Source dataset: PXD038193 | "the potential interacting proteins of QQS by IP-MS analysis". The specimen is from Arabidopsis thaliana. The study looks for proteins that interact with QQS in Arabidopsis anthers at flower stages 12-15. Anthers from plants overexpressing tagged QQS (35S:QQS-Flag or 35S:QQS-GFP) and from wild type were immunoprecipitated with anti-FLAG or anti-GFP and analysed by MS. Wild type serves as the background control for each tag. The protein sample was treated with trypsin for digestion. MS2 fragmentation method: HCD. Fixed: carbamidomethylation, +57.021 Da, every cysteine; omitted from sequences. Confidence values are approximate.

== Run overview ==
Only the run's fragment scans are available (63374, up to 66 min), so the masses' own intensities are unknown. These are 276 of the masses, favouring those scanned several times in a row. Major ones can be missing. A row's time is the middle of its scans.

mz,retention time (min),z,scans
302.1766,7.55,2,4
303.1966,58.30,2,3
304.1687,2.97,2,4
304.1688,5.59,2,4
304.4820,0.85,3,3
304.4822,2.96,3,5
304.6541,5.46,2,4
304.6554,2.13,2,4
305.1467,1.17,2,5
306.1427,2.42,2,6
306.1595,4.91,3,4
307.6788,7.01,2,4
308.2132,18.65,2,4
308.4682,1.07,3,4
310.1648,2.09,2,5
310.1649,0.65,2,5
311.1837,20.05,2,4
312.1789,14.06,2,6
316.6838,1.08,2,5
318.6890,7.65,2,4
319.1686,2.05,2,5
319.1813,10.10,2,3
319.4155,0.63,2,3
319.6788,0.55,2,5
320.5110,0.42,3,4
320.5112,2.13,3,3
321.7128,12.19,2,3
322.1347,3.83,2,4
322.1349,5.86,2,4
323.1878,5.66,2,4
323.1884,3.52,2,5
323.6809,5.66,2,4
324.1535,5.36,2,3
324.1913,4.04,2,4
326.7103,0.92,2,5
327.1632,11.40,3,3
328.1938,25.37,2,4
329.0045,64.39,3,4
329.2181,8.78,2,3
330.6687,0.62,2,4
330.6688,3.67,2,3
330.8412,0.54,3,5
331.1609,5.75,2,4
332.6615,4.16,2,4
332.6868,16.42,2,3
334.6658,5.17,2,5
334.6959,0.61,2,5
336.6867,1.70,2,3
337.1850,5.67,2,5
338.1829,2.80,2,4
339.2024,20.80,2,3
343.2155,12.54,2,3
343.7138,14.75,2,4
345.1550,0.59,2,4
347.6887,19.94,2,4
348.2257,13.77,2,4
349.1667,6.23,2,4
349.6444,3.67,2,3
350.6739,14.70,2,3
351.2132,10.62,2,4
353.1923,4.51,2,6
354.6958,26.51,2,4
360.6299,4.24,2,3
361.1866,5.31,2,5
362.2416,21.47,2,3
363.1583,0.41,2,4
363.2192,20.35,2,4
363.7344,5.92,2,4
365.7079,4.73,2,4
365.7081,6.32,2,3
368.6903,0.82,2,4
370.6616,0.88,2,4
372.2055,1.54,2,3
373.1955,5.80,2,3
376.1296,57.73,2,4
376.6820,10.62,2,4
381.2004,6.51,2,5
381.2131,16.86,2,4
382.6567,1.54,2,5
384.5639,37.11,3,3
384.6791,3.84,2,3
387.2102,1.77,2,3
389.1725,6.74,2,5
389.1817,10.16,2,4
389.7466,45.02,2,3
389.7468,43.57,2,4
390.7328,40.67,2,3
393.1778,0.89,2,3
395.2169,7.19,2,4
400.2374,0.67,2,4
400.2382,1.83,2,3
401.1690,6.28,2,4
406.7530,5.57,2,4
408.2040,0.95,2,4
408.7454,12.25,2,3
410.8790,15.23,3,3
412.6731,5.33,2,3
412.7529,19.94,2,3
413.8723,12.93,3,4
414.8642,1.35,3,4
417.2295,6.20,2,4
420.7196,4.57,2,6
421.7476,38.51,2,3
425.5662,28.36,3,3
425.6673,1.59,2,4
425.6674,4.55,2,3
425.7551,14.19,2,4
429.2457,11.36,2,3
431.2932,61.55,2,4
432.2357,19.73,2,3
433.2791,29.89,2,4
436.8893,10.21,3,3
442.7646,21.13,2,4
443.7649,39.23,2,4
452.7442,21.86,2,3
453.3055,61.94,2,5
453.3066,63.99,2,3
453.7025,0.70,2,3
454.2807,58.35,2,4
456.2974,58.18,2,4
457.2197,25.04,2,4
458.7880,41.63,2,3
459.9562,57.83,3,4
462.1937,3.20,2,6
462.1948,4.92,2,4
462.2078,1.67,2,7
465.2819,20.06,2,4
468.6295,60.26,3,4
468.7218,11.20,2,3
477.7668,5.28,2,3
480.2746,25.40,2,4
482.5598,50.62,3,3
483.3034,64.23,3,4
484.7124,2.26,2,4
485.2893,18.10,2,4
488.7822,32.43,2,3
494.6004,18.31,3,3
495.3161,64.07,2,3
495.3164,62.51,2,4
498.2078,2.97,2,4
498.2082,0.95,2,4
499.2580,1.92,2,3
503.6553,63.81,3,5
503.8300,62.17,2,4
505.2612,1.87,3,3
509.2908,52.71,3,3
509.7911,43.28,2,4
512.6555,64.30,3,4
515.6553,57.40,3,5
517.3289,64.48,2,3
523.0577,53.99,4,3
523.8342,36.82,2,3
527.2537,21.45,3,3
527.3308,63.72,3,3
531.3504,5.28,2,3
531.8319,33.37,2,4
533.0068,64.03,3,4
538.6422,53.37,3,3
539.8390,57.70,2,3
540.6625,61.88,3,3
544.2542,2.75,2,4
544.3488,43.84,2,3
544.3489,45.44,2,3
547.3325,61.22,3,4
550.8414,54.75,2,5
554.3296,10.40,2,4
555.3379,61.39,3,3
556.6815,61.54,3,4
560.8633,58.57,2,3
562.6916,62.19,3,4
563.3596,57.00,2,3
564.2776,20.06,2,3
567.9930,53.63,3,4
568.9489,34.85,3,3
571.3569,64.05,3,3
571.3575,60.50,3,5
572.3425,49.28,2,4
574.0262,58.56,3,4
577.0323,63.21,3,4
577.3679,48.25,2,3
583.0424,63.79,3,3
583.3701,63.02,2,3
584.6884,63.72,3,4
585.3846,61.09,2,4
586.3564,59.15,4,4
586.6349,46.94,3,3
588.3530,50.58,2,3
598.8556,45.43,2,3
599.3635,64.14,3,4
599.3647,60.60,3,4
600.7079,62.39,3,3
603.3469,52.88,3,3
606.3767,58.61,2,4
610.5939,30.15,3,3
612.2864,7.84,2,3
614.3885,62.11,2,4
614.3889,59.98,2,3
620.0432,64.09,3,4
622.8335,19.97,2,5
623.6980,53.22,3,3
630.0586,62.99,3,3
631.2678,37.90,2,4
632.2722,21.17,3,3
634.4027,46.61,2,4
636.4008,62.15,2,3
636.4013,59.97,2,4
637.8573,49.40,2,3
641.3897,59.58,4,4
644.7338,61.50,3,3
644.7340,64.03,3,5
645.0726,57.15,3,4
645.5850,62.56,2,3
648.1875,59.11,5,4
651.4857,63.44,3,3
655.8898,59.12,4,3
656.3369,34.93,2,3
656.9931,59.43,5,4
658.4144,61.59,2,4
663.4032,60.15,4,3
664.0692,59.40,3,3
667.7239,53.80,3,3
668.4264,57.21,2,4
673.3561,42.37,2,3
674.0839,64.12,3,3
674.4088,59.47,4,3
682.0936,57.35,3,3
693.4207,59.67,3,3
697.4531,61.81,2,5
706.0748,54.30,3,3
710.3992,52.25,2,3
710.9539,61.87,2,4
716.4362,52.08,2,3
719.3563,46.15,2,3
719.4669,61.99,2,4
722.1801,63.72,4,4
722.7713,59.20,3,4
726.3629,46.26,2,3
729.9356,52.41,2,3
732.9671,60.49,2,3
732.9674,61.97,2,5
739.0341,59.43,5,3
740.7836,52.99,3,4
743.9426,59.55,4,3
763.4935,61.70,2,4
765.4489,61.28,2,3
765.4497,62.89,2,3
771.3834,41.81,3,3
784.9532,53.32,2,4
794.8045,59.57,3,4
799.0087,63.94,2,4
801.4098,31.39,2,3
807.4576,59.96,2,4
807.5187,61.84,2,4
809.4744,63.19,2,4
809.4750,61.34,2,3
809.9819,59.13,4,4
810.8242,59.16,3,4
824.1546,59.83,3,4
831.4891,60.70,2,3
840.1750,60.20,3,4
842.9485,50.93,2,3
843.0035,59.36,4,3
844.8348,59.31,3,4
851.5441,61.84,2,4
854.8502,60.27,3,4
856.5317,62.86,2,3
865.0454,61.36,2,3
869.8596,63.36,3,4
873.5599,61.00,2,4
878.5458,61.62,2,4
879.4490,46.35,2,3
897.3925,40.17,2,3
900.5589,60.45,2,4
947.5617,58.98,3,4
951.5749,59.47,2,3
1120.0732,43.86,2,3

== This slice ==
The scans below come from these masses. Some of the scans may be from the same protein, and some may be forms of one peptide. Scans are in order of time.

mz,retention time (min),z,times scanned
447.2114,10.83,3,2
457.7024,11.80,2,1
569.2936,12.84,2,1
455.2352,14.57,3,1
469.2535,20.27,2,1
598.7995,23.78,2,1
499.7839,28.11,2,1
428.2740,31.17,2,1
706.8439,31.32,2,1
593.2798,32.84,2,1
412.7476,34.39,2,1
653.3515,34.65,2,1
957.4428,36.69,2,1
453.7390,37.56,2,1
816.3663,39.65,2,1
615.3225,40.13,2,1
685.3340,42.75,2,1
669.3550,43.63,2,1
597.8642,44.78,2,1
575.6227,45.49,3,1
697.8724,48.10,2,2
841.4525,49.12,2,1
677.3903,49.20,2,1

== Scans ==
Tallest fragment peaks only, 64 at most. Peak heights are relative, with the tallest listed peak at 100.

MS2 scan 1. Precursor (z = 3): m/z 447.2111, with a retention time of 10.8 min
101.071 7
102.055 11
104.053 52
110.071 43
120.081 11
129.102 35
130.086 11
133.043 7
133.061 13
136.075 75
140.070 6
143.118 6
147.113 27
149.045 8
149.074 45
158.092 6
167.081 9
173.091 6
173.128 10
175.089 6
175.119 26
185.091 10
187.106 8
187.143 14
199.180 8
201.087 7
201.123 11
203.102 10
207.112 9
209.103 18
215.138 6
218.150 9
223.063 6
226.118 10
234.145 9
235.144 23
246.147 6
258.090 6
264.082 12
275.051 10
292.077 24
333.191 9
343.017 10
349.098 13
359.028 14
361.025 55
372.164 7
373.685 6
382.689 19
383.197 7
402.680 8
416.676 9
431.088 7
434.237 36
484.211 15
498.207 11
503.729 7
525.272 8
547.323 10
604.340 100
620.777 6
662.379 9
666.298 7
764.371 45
Peptide: VYAHAHDYHIN
Assignment confidence: 60%
Source protein: Serine/threonine protein phosphatase 2A 55 kDa regulatory subunit B beta isoform (PP2AB2, Q39247) (or a close relative), if the peptide is right
Ions assigned: 110.07 -> imm(H), 133.06 -> y1, 136.08 -> imm(Y), 235.14 -> a2, 246.15 -> y2, 383.20 -> y3, 503.73 -> y8++, 620.78 -> y10++

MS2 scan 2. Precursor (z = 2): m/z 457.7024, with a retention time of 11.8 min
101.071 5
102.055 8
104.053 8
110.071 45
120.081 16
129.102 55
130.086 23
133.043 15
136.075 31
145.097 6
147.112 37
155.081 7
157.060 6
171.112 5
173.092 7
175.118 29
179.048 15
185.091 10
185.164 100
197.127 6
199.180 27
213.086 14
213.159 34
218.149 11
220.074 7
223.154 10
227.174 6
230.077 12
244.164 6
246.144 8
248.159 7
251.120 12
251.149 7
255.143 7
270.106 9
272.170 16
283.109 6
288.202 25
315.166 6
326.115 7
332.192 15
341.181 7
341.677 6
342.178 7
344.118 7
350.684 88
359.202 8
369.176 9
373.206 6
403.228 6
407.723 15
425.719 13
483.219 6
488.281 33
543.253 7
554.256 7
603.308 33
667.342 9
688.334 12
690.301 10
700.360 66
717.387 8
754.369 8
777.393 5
Peptide: CSTYDIR
Assignment confidence: 50%
Close rivals: CSISYER (confidence 25%)
Source protein: hypothetical protein (AT9943_LOCUS4276, A0A7G2E5K6), if the peptide is right
Ions assigned, assuming the first: 133.04 -> a1, 136.08 -> imm(Y), 175.12 -> y1, 220.07 -> a2, 288.20 -> y2, 369.18 -> y6-NH3++, 403.23 -> y3, 667.34 -> y5, 754.37 -> y6

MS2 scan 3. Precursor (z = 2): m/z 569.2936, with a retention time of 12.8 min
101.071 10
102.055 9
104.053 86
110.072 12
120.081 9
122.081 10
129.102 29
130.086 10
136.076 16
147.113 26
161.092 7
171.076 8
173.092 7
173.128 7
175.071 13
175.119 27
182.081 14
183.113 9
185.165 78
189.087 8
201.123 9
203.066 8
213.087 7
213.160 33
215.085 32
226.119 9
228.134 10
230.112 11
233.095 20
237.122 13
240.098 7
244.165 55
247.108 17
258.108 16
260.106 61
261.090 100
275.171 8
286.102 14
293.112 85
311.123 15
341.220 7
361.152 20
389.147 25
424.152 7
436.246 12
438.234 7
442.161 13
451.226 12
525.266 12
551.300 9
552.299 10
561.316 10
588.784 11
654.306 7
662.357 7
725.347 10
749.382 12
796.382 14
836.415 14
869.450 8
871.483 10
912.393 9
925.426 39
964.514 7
Peptide: LVEAAESYQK
Assignment confidence: 99%
Source protein: Probable UDP-N-acetylglucosamine--peptide N-acetylglucosaminyltransferase SPINDLY (SPY, Q96301)
Ions assigned: 101.07 -> imm(Q), 102.06 -> imm(E), 129.10 -> y1-H2O, 130.09 -> y1-NH3, 136.08 -> imm(Y), 147.11 -> y1, 185.17 -> a2, 213.16 -> b2, 275.17 -> y2, 438.23 -> y3, 525.27 -> y4, 654.31 -> y5, 725.35 -> y6, 796.38 -> y7, 925.43 -> y8

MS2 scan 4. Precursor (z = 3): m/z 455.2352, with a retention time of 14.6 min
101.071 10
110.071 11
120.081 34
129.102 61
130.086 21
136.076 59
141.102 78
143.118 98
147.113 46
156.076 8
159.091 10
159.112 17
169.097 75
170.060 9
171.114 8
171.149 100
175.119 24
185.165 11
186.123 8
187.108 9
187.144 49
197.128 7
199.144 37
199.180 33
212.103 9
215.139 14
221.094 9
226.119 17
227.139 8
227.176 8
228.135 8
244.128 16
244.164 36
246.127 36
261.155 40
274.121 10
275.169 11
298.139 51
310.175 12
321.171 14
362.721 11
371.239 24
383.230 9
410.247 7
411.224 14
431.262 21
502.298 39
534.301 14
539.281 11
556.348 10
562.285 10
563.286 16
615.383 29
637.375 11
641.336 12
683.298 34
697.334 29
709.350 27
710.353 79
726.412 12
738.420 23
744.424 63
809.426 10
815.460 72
Peptide: KDLEQTDYPVR
Assignment confidence: 90%
Source protein: Serine/threonine protein phosphatase 2A 55 kDa regulatory subunit B beta isoform (PP2AB2, Q39247)
Ions assigned: 101.07 -> imm(Q), 136.08 -> imm(Y), 175.12 -> y1, 186.12 -> y3++, 226.12 -> b2-H2O, 244.13 -> b2, 371.24 -> y3, 534.30 -> y4

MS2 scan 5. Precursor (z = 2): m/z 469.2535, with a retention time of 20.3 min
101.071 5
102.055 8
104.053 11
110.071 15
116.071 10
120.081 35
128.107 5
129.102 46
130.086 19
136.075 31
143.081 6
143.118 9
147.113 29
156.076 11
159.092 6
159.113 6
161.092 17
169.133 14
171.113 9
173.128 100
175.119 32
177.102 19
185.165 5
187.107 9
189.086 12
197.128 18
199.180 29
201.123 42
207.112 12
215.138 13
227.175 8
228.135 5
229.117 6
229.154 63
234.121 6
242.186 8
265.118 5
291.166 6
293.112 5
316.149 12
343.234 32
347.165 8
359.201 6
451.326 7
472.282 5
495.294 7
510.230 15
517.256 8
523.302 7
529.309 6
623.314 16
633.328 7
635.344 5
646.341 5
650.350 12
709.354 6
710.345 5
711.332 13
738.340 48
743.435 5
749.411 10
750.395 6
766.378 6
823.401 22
Peptide: TSVQEFVK
Assignment confidence: 75%
Close rivals: TSVKDM[Oxidation]LK (confidence 15%)
Source protein: Protein FAR-RED ELONGATED HYPOCOTYL 3 (FHY3, Q9LIE5), if the peptide is right
Ions assigned, assuming the first: 101.07 -> imm(Q), 102.06 -> imm(E), 120.08 -> imm(F), 129.10 -> y1-H2O, 130.09 -> y1-NH3, 147.11 -> y1, 161.09 -> a2, 189.09 -> b2, 229.15 -> y2-NH3, 633.33 -> y5-NH3, 650.35 -> y5, 749.41 -> y6

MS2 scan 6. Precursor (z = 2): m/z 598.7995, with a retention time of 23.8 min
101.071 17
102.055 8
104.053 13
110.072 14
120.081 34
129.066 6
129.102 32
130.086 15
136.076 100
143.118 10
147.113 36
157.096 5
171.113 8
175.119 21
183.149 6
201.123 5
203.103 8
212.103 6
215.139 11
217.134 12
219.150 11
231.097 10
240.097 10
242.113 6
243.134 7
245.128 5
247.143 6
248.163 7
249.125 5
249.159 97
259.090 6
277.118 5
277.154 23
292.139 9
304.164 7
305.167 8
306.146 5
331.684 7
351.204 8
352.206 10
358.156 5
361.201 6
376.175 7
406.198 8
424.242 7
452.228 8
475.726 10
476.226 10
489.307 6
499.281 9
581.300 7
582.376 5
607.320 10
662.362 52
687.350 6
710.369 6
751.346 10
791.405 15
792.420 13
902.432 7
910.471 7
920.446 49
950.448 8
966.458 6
Peptide: YIEEPLYNR
Assignment confidence: 99%
Source protein: hypothetical protein (AT9943_LOCUS4276, A0A7G2E5K6)
Ions assigned: 102.06 -> imm(E), 136.08 -> imm(Y), 175.12 -> y1, 215.14 -> int(IE-CO), 231.10 -> int(EE-CO), 243.13 -> int(IE), 249.16 -> a2, 259.09 -> int(EE), 277.15 -> b2, 331.68 -> y5++, 406.20 -> b3, 452.23 -> y3, 662.36 -> y5, 791.41 -> y6, 902.43 -> y7-H2O, 920.45 -> y7

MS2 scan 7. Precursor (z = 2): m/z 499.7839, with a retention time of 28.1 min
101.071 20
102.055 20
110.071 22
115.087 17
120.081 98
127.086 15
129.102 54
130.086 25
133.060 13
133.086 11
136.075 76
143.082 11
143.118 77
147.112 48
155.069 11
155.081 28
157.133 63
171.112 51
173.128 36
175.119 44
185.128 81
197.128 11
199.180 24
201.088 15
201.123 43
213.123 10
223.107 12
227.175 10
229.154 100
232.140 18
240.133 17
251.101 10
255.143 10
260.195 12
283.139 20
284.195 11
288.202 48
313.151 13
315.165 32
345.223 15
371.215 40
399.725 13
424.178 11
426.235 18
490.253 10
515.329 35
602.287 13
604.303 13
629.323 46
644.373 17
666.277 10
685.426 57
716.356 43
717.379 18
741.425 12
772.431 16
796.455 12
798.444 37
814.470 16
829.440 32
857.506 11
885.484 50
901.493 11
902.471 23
Peptide: ISGPEGLIGR
Assignment confidence: 99%
Source protein: Proline-tRNA ligase (DUF1680) (At5g12950, Q9LXU4)
Ions assigned: 102.06 -> imm(E), 173.13 -> a2, 175.12 -> y1, 201.12 -> b2, 232.14 -> y2, 240.13 -> b3-H2O, 284.20 -> int(GLI), 345.22 -> y3, 371.22 -> y7++, 399.73 -> y8++, 515.33 -> y5, 644.37 -> y6, 741.43 -> y7, 798.44 -> y8, 885.48 -> y9

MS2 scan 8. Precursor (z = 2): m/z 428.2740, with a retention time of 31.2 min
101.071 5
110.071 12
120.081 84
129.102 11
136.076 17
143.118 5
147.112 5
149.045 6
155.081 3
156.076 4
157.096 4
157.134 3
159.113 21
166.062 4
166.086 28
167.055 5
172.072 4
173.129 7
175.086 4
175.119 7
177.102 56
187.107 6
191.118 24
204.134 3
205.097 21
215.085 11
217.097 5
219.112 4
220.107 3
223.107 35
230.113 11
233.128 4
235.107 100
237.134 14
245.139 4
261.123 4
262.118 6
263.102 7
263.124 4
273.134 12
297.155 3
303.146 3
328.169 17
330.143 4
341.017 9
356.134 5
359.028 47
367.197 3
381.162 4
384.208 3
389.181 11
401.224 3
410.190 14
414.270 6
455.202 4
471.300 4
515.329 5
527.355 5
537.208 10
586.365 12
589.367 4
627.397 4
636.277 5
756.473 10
Peptide: VGLAQVLR
Assignment confidence: 90%
Source protein: Pyridoxal 5'-phosphate synthase-like subunit PDX1.2 (PDX12, Q9ZNR6)
Ions assigned: 101.07 -> imm(Q), 129.10 -> a2, 157.10 -> b2, 175.12 -> y1, 515.33 -> y4, 586.37 -> y5, 756.47 -> y7

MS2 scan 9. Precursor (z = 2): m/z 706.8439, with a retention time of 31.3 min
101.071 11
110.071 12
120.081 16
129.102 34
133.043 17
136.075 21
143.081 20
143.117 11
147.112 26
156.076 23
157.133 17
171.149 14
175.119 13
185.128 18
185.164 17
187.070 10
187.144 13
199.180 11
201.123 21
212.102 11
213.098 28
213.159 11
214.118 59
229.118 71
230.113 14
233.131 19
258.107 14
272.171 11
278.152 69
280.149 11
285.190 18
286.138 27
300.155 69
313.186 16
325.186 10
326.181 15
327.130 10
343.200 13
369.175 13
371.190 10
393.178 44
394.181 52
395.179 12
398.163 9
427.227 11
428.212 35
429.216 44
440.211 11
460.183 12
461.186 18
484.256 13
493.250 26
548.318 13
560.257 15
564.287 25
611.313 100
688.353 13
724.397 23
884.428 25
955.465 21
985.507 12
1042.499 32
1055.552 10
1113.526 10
Peptide: LDAASACLPSTLGH
Assignment confidence: 99%
Source protein: Exocyst complex component SEC8 (SEC8, Q93YU5)
Ions assigned: 110.07 -> imm(H), 133.04 -> imm(C(cam)), 156.08 -> y1, 201.12 -> a2, 212.10 -> int(AAS-H2O), 213.10 -> y2, 229.12 -> b2, 230.11 -> int(AAS), 258.11 -> int(DAA), 286.14 -> int(PST), 300.16 -> b3, 326.18 -> y3, 371.19 -> b4, 427.23 -> y4, 440.21 -> b5-H2O, 611.31 -> y6, 724.40 -> y7, 884.43 -> y8, 955.47 -> y9, 1042.50 -> y10, 1113.53 -> y11

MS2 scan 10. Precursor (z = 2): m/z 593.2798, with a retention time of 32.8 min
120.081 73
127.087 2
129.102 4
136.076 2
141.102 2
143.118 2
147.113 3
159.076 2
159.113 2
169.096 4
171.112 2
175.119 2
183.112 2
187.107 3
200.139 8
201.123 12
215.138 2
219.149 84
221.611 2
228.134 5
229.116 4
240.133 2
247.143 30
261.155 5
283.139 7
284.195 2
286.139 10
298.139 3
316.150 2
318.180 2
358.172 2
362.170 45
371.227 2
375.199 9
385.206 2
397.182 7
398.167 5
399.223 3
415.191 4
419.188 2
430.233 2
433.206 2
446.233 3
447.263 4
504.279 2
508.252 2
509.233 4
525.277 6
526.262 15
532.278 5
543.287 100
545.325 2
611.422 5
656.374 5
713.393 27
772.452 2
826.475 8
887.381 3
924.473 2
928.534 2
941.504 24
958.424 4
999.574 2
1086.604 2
Peptide: NLASFADEYR
Assignment confidence: 40%
Source protein: Exocyst complex component SEC8 (SEC8, Q93YU5), if the peptide is right
Ions assigned: 120.08 -> imm(F), 136.08 -> imm(Y), 175.12 -> y1, 200.14 -> a2, 228.13 -> b2, 887.38 -> y7, 958.42 -> y8

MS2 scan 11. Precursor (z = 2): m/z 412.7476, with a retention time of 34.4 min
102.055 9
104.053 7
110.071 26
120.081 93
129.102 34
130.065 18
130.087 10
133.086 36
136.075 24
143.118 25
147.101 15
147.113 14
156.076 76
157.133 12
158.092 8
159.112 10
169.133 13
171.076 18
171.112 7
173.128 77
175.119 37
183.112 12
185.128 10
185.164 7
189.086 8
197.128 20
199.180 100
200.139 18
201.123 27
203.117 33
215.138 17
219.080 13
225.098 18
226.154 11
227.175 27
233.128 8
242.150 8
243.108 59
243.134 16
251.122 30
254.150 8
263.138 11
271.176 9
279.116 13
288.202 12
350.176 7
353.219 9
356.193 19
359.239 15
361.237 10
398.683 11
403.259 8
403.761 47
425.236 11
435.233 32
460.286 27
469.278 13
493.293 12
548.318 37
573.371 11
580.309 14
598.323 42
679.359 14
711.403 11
Peptide: LLEILSH
Assignment confidence: 99%
Source protein: Exocyst complex component SEC8 (SEC8, Q93YU5)
Ions assigned: 102.06 -> imm(E), 110.07 -> imm(H), 156.08 -> y1, 199.18 -> a2, 225.10 -> y2-H2O, 227.18 -> b2, 243.11 -> y2, 356.19 -> y3, 469.28 -> y4, 580.31 -> y5-H2O, 598.32 -> y5, 711.40 -> y6

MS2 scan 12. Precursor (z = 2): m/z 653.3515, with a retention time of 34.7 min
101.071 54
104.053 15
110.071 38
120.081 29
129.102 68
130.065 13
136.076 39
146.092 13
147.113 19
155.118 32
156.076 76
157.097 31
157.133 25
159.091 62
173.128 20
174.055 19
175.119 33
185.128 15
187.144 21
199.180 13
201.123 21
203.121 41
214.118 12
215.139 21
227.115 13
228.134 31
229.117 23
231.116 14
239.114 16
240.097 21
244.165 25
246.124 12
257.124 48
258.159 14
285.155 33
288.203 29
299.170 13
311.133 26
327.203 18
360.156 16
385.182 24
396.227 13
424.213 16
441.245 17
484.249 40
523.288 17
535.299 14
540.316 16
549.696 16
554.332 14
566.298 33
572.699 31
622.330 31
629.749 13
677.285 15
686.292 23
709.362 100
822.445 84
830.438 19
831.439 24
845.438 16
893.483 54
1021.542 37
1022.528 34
Peptide: GVQQAISSAAAFR
Assignment confidence: 99%
Source protein: Exocyst complex component SEC8 (SEC8, Q93YU5)
Ions assigned: 101.07 -> imm(Q), 120.08 -> imm(F), 129.10 -> a2, 157.10 -> b2, 175.12 -> y1, 214.12 -> int(AAA), 285.16 -> b3, 441.25 -> int(QQAI), 484.25 -> b5, 535.30 -> y5, 566.30 -> y11-H2O++, 622.33 -> y6, 709.36 -> y7, 822.45 -> y8, 893.48 -> y9, 1021.54 -> y10

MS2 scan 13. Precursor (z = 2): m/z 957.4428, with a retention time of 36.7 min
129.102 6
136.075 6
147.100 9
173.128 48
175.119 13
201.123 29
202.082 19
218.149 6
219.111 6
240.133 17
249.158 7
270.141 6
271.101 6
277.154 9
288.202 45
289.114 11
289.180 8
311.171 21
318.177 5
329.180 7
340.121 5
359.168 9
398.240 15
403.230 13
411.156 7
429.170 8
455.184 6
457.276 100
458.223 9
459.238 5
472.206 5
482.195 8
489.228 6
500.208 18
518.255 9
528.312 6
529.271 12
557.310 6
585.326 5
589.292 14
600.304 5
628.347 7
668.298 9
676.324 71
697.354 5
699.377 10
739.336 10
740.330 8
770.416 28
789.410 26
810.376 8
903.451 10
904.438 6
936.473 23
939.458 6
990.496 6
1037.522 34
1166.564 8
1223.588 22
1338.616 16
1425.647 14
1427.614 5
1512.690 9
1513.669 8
Peptide: SISNSSDGETFISADDLR
Assignment confidence: 99%
Source protein: Serine/threonine protein phosphatase 2A 55 kDa regulatory subunit B beta isoform (PP2AB2, Q39247)
Ions assigned: 173.13 -> a2, 175.12 -> y1, 201.12 -> b2, 202.08 -> int(SN), 270.14 -> b3-H2O, 271.10 -> int(SNS-H2O), 288.20 -> y2, 289.11 -> int(SNS), 403.23 -> y3, 472.21 -> b5-NH3, 489.23 -> b5, 518.26 -> y4, 589.29 -> y5, 676.32 -> y6, 789.41 -> y7, 936.47 -> y8, 1037.52 -> y9, 1166.56 -> y10, 1223.59 -> y11, 1338.62 -> y12, 1425.65 -> y13, 1512.69 -> y14

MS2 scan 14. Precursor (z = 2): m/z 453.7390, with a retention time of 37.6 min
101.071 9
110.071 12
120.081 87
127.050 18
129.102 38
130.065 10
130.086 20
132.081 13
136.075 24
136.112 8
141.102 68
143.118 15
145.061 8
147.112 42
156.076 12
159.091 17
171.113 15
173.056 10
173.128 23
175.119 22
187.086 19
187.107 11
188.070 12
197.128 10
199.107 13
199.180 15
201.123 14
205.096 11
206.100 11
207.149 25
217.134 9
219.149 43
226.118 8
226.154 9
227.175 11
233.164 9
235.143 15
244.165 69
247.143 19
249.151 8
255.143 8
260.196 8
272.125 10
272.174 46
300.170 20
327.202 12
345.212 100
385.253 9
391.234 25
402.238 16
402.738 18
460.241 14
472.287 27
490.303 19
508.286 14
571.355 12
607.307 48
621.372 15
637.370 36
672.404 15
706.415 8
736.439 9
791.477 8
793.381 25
Peptide: LWFDPTK
Assignment confidence: 90%
Source protein: Probable xyloglucan endotransglucosylase/hydrolase protein 11 (XTH11, Q9SMP1) (or a close relative)
Ions assigned: 120.08 -> imm(F), 129.10 -> y1-H2O, 130.09 -> y1-NH3, 147.11 -> y1, 159.09 -> imm(W), 272.17 -> a2, 300.17 -> b2, 327.20 -> y3-H2O, 345.21 -> y3, 460.24 -> y4, 607.31 -> y5, 793.38 -> y6

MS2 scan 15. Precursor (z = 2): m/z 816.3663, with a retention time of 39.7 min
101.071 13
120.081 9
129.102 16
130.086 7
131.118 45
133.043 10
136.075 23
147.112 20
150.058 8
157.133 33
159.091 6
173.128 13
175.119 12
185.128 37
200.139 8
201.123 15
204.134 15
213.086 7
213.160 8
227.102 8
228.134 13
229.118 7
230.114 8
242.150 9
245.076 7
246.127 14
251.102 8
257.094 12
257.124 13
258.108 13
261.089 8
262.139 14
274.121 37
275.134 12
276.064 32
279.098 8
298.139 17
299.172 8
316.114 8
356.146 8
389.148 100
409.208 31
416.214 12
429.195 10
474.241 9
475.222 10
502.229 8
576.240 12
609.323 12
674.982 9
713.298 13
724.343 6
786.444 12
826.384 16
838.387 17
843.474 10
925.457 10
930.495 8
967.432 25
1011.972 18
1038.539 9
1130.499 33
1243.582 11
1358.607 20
Peptide: LCDLYENDSIFDK
Assignment confidence: 99%
Source protein: Serine/threonine protein phosphatase 2A 55 kDa regulatory subunit B beta isoform (PP2AB2, Q39247) (or a close relative)
Ions assigned: 120.08 -> imm(F), 129.10 -> y1-H2O, 130.09 -> y1-NH3, 133.04 -> imm(C(cam)), 136.08 -> imm(Y), 147.11 -> y1, 173.13 -> int(SI-CO), 201.12 -> int(SI), 229.12 -> int(DL), 246.13 -> a2, 262.14 -> y2, 274.12 -> b2, 276.06 -> int(CD), 389.15 -> b3, 409.21 -> y3, 502.23 -> b4, 609.32 -> y5, 724.34 -> y6, 838.39 -> y7, 967.43 -> y8, 1130.50 -> y9, 1243.58 -> y10, 1358.61 -> y11

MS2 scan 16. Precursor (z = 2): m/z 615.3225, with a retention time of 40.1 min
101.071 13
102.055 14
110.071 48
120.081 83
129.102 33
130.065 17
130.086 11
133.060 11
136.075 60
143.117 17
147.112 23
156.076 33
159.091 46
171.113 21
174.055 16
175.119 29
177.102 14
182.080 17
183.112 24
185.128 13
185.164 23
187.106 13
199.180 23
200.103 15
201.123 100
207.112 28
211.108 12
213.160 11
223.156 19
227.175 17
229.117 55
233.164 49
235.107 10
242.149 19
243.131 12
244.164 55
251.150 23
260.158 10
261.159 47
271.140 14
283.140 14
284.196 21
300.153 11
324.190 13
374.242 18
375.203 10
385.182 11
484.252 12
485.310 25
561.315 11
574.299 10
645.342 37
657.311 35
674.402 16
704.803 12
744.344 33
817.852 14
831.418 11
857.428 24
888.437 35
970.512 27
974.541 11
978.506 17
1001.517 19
Peptide: EVLGWAQAMPK
Assignment confidence: 99%
Source protein: Exocyst complex component SEC8 (SEC8, Q93YU5)
Ions assigned: 101.07 -> imm(Q), 102.06 -> a1, 129.10 -> y1-H2O, 130.09 -> y1-NH3, 147.11 -> y1, 159.09 -> imm(W), 201.12 -> a2, 211.11 -> b2-H2O, 229.12 -> b2, 244.16 -> y2, 271.14 -> int(AQA), 324.19 -> b3-H2O, 375.20 -> y3, 574.30 -> y5, 645.34 -> y6, 831.42 -> y7, 888.44 -> y8, 1001.52 -> y9

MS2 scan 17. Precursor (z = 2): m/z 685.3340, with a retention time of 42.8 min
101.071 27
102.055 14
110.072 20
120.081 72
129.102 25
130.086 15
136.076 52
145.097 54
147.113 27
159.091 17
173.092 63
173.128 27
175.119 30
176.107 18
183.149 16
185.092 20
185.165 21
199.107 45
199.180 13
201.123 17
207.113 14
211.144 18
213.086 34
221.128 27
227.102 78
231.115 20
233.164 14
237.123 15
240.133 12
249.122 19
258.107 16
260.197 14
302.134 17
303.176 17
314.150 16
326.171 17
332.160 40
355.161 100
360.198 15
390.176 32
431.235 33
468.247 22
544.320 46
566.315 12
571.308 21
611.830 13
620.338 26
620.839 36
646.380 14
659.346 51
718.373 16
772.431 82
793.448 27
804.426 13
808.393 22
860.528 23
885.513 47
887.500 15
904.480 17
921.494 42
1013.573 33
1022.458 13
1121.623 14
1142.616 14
Peptide: TAETYTSLLHAY
Assignment confidence: 40%
Source protein: Pentatricopeptide repeat-containing protein At5g09450, mitochondrial (At5g09450, Q94B59), if the peptide is right
Ions assigned: 102.06 -> imm(E), 110.07 -> imm(H), 136.08 -> imm(Y), 145.10 -> a2, 173.09 -> b2, 302.13 -> b3, 390.18 -> y3, 804.43 -> y7

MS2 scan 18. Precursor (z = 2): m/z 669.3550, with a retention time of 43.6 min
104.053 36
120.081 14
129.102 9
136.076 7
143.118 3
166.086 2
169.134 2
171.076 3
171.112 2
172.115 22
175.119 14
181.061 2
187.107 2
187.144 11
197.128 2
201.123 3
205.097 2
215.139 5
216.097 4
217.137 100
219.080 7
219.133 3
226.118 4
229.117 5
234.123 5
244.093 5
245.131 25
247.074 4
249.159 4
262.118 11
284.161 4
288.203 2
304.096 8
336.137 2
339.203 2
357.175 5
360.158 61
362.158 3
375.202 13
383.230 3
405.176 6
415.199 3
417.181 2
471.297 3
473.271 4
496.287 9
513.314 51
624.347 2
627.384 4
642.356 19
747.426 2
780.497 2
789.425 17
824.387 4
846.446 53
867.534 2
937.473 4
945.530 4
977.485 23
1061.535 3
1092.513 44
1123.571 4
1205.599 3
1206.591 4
Peptide: TLSVISQFESAR
Assignment confidence: 90%
Source protein: DnaJ homolog subfamily C GRV2 (GRV2, F4IVL6)
Ions assigned: 120.08 -> imm(F), 175.12 -> y1, 187.14 -> a2, 197.13 -> b2-H2O, 215.14 -> b2, 284.16 -> b3-H2O, 383.23 -> b4-H2O, 824.39 -> y7, 937.47 -> y8, 1123.57 -> y10

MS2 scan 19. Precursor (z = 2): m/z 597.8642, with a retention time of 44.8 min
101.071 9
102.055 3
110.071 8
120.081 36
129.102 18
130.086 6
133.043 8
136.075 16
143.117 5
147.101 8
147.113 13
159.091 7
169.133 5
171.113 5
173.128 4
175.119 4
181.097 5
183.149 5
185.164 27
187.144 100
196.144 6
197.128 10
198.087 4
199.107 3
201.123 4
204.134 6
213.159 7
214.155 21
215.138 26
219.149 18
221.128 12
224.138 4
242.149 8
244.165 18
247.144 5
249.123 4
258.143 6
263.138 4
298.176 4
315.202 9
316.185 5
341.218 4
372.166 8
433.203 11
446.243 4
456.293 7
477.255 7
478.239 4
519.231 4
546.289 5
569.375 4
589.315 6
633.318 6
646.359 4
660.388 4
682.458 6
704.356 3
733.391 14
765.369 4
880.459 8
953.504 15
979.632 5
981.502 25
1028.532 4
Peptide: QSPTVLIPALR
Assignment confidence: 80%
Source protein: Importin subunit alpha-4 (IMPA4, O80480), if the peptide is right
Ions assigned: 101.07 -> a1, 175.12 -> y1, 198.09 -> b2-H2O, 456.29 -> y4, 569.38 -> y5, 682.46 -> y6, 979.63 -> y9

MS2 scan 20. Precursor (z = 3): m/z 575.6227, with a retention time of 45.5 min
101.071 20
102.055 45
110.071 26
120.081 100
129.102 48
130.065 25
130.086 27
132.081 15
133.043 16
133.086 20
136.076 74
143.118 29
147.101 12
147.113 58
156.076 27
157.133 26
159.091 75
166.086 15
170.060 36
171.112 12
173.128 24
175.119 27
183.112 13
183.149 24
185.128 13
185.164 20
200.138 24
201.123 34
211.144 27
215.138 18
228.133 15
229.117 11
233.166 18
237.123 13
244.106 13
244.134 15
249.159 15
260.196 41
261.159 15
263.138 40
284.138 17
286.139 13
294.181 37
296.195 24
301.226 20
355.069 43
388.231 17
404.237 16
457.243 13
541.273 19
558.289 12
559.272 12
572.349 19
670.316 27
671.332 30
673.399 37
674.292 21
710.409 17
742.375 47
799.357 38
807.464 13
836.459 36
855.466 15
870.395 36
Peptide: DRPTAEEALADVYFK
Assignment confidence: 99%
Source protein: Mitogen-activated protein kinase 16 (MPK16, Q8W4J2)
Ions assigned: 102.06 -> imm(E), 120.08 -> imm(F), 129.10 -> y1-H2O, 130.09 -> y1-NH3, 136.08 -> imm(Y), 147.11 -> y1, 286.14 -> int(ADV), 294.18 -> y2, 457.24 -> y3, 541.27 -> b5, 670.32 -> b6, 671.33 -> y5, 742.38 -> y6, 799.36 -> b7, 855.47 -> y7, 870.40 -> b8

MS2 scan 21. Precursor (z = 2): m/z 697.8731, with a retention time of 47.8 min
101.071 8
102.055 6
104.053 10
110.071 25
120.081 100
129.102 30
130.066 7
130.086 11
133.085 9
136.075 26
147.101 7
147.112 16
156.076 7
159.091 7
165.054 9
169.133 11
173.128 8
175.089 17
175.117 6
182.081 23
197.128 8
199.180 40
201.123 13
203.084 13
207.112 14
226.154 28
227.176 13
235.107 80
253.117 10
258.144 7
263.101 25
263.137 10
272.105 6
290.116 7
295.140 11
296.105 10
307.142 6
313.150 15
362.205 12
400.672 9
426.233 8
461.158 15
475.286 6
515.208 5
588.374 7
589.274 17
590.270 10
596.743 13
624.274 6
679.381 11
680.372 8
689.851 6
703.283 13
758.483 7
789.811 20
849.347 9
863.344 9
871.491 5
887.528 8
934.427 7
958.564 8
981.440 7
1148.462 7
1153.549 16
Peptide: MASFAEGILLSQK
Assignment confidence: 98%
Source protein: Glyoxylate/succinic semialdehyde reductase 2, chloroplastic (GLYR2, F4I907)
Ions assigned: 101.07 -> imm(Q), 102.06 -> imm(E), 104.05 -> imm(M), 120.08 -> imm(F), 129.10 -> y1-H2O, 130.09 -> y1-NH3, 147.11 -> y1, 175.09 -> a2, 203.08 -> b2, 258.14 -> y2-NH3, 272.11 -> b3-H2O, 290.12 -> b3, 362.21 -> y3, 475.29 -> y4, 588.37 -> y5, 758.48 -> y7, 887.53 -> y8, 958.56 -> y9

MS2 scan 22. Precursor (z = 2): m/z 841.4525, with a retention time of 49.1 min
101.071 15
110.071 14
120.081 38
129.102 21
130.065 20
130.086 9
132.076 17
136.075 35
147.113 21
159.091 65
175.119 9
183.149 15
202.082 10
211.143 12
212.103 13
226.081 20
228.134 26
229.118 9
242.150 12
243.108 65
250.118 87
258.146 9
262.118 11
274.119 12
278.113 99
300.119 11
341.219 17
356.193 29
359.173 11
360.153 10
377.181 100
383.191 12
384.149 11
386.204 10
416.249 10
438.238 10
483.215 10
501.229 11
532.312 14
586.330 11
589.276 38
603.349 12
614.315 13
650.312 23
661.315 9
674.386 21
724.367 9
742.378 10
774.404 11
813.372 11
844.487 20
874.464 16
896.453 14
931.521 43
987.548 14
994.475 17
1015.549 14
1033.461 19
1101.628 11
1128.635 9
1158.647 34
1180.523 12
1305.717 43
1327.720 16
Peptide: NYVFGGISGIAANASIK
Assignment confidence: 99%
Source protein: Exocyst complex component SEC8 (SEC8, Q93YU5)
Ions assigned: 120.08 -> imm(F), 129.10 -> y1-H2O, 130.09 -> y1-NH3, 136.08 -> imm(Y), 147.11 -> y1, 228.13 -> int(GGI), 242.15 -> int(GIA), 250.12 -> a2, 258.15 -> int(GIS), 262.12 -> int(FGG), 278.11 -> b2, 359.17 -> b3-H2O, 360.15 -> b3-NH3, 377.18 -> b3, 386.20 -> int(NASI), 532.31 -> y5, 586.33 -> y6-NH3, 603.35 -> y6, 674.39 -> y7, 844.49 -> y9, 931.52 -> y10, 1101.63 -> y12, 1158.65 -> y13, 1305.72 -> y14

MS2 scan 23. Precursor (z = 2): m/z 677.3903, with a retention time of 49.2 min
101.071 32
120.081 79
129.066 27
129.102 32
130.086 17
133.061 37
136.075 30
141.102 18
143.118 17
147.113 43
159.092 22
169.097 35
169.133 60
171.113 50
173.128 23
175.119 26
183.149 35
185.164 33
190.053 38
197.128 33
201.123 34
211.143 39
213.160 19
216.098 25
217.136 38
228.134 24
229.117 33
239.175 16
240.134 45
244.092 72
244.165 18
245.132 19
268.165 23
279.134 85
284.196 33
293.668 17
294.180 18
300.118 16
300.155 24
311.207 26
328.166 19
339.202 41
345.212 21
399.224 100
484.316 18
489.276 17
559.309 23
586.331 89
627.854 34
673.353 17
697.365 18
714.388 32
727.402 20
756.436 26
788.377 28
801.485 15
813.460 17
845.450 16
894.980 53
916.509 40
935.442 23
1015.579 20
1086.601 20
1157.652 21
Peptide: VPAAVDAALQSIAK
Assignment confidence: 99%
Source protein: DnaJ homolog subfamily C GRV2 (GRV2, F4IVL6)
Ions assigned: 101.07 -> imm(Q), 129.10 -> y1-H2O, 130.09 -> y1-NH3, 147.11 -> y1, 169.13 -> a2, 197.13 -> b2, 201.12 -> y2-NH3, 268.17 -> b3, 311.21 -> a4, 339.20 -> b4, 627.85 -> y13++, 801.49 -> y8, 916.51 -> y9, 1015.58 -> y10, 1157.65 -> y12

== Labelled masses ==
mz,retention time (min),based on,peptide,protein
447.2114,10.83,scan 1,VYAHAHDYHIN (uncertain),"PP2AB2 (or a close relative), if the peptide is right"
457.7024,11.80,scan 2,CSTYDIR (only a guess),"hypothetical protein (A0A7G2E5K6), if the peptide is right"
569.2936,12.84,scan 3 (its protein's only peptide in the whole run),LVEAAESYQK,SPY (rests on one peptide)
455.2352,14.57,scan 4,KDLEQTDYPVR,PP2AB2
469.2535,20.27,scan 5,TSVQEFVK (uncertain),"FHY3, if the peptide is right"
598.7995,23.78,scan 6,YIEEPLYNR,hypothetical protein (A0A7G2E5K6)
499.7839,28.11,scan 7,ISGPEGLIGR,Proline-tRNA ligase (DUF1680) (Q9LXU4)
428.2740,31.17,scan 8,VGLAQVLR,PDX12
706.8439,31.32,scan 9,LDAASACLPSTLGH,SEC8
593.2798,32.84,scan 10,NLASFADEYR (only a guess),"SEC8, if the peptide is right"
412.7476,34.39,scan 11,LLEILSH,SEC8
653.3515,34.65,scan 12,GVQQAISSAAAFR,SEC8
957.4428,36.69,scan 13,SISNSSDGETFISADDLR,PP2AB2
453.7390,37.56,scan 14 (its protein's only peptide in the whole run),LWFDPTK,XTH11 (or a close relative) (rests on one peptide)
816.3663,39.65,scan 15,LCDLYENDSIFDK,PP2AB2 (or a close relative)
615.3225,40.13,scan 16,EVLGWAQAMPK,SEC8
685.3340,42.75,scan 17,TAETYTSLLHAY (only a guess),"At5g09450, if the peptide is right"
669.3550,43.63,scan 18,TLSVISQFESAR,GRV2
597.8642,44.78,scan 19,QSPTVLIPALR (uncertain),"IMPA4, if the peptide is right"
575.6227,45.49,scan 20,DRPTAEEALADVYFK,MPK16
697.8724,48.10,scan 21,MASFAEGILLSQK,GLYR2
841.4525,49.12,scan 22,NYVFGGISGIAANASIK,SEC8
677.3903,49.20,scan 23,VPAAVDAALQSIAK,GRV2

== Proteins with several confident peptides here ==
- Scans 4, 13 and 15: 3 peptides of Serine/threonine protein phosphatase 2A 55 kDa regulatory subunit B beta isoform (PP2AB2, Q39247). These scans cover residues 76-86, 227-244 and 378-390 of its 501 residues. 1 of the peptides could also come from a close relative. Scan 1 may belong here too.
- Scans 9, 11, 12, 16 and 22: 5 peptides of Exocyst complex component SEC8 (SEC8, Q93YU5). These scans cover residues 665-677, 708-718, 766-779, 935-951 and 1047-1053 of its 1053 residues. Scan 10 may belong here too.
- Scans 18 and 23: 2 peptides of DnaJ homolog subfamily C GRV2 (GRV2, F4IVL6). These scans cover residues 1703-1714 and 1736-1749 of its 2554 residues.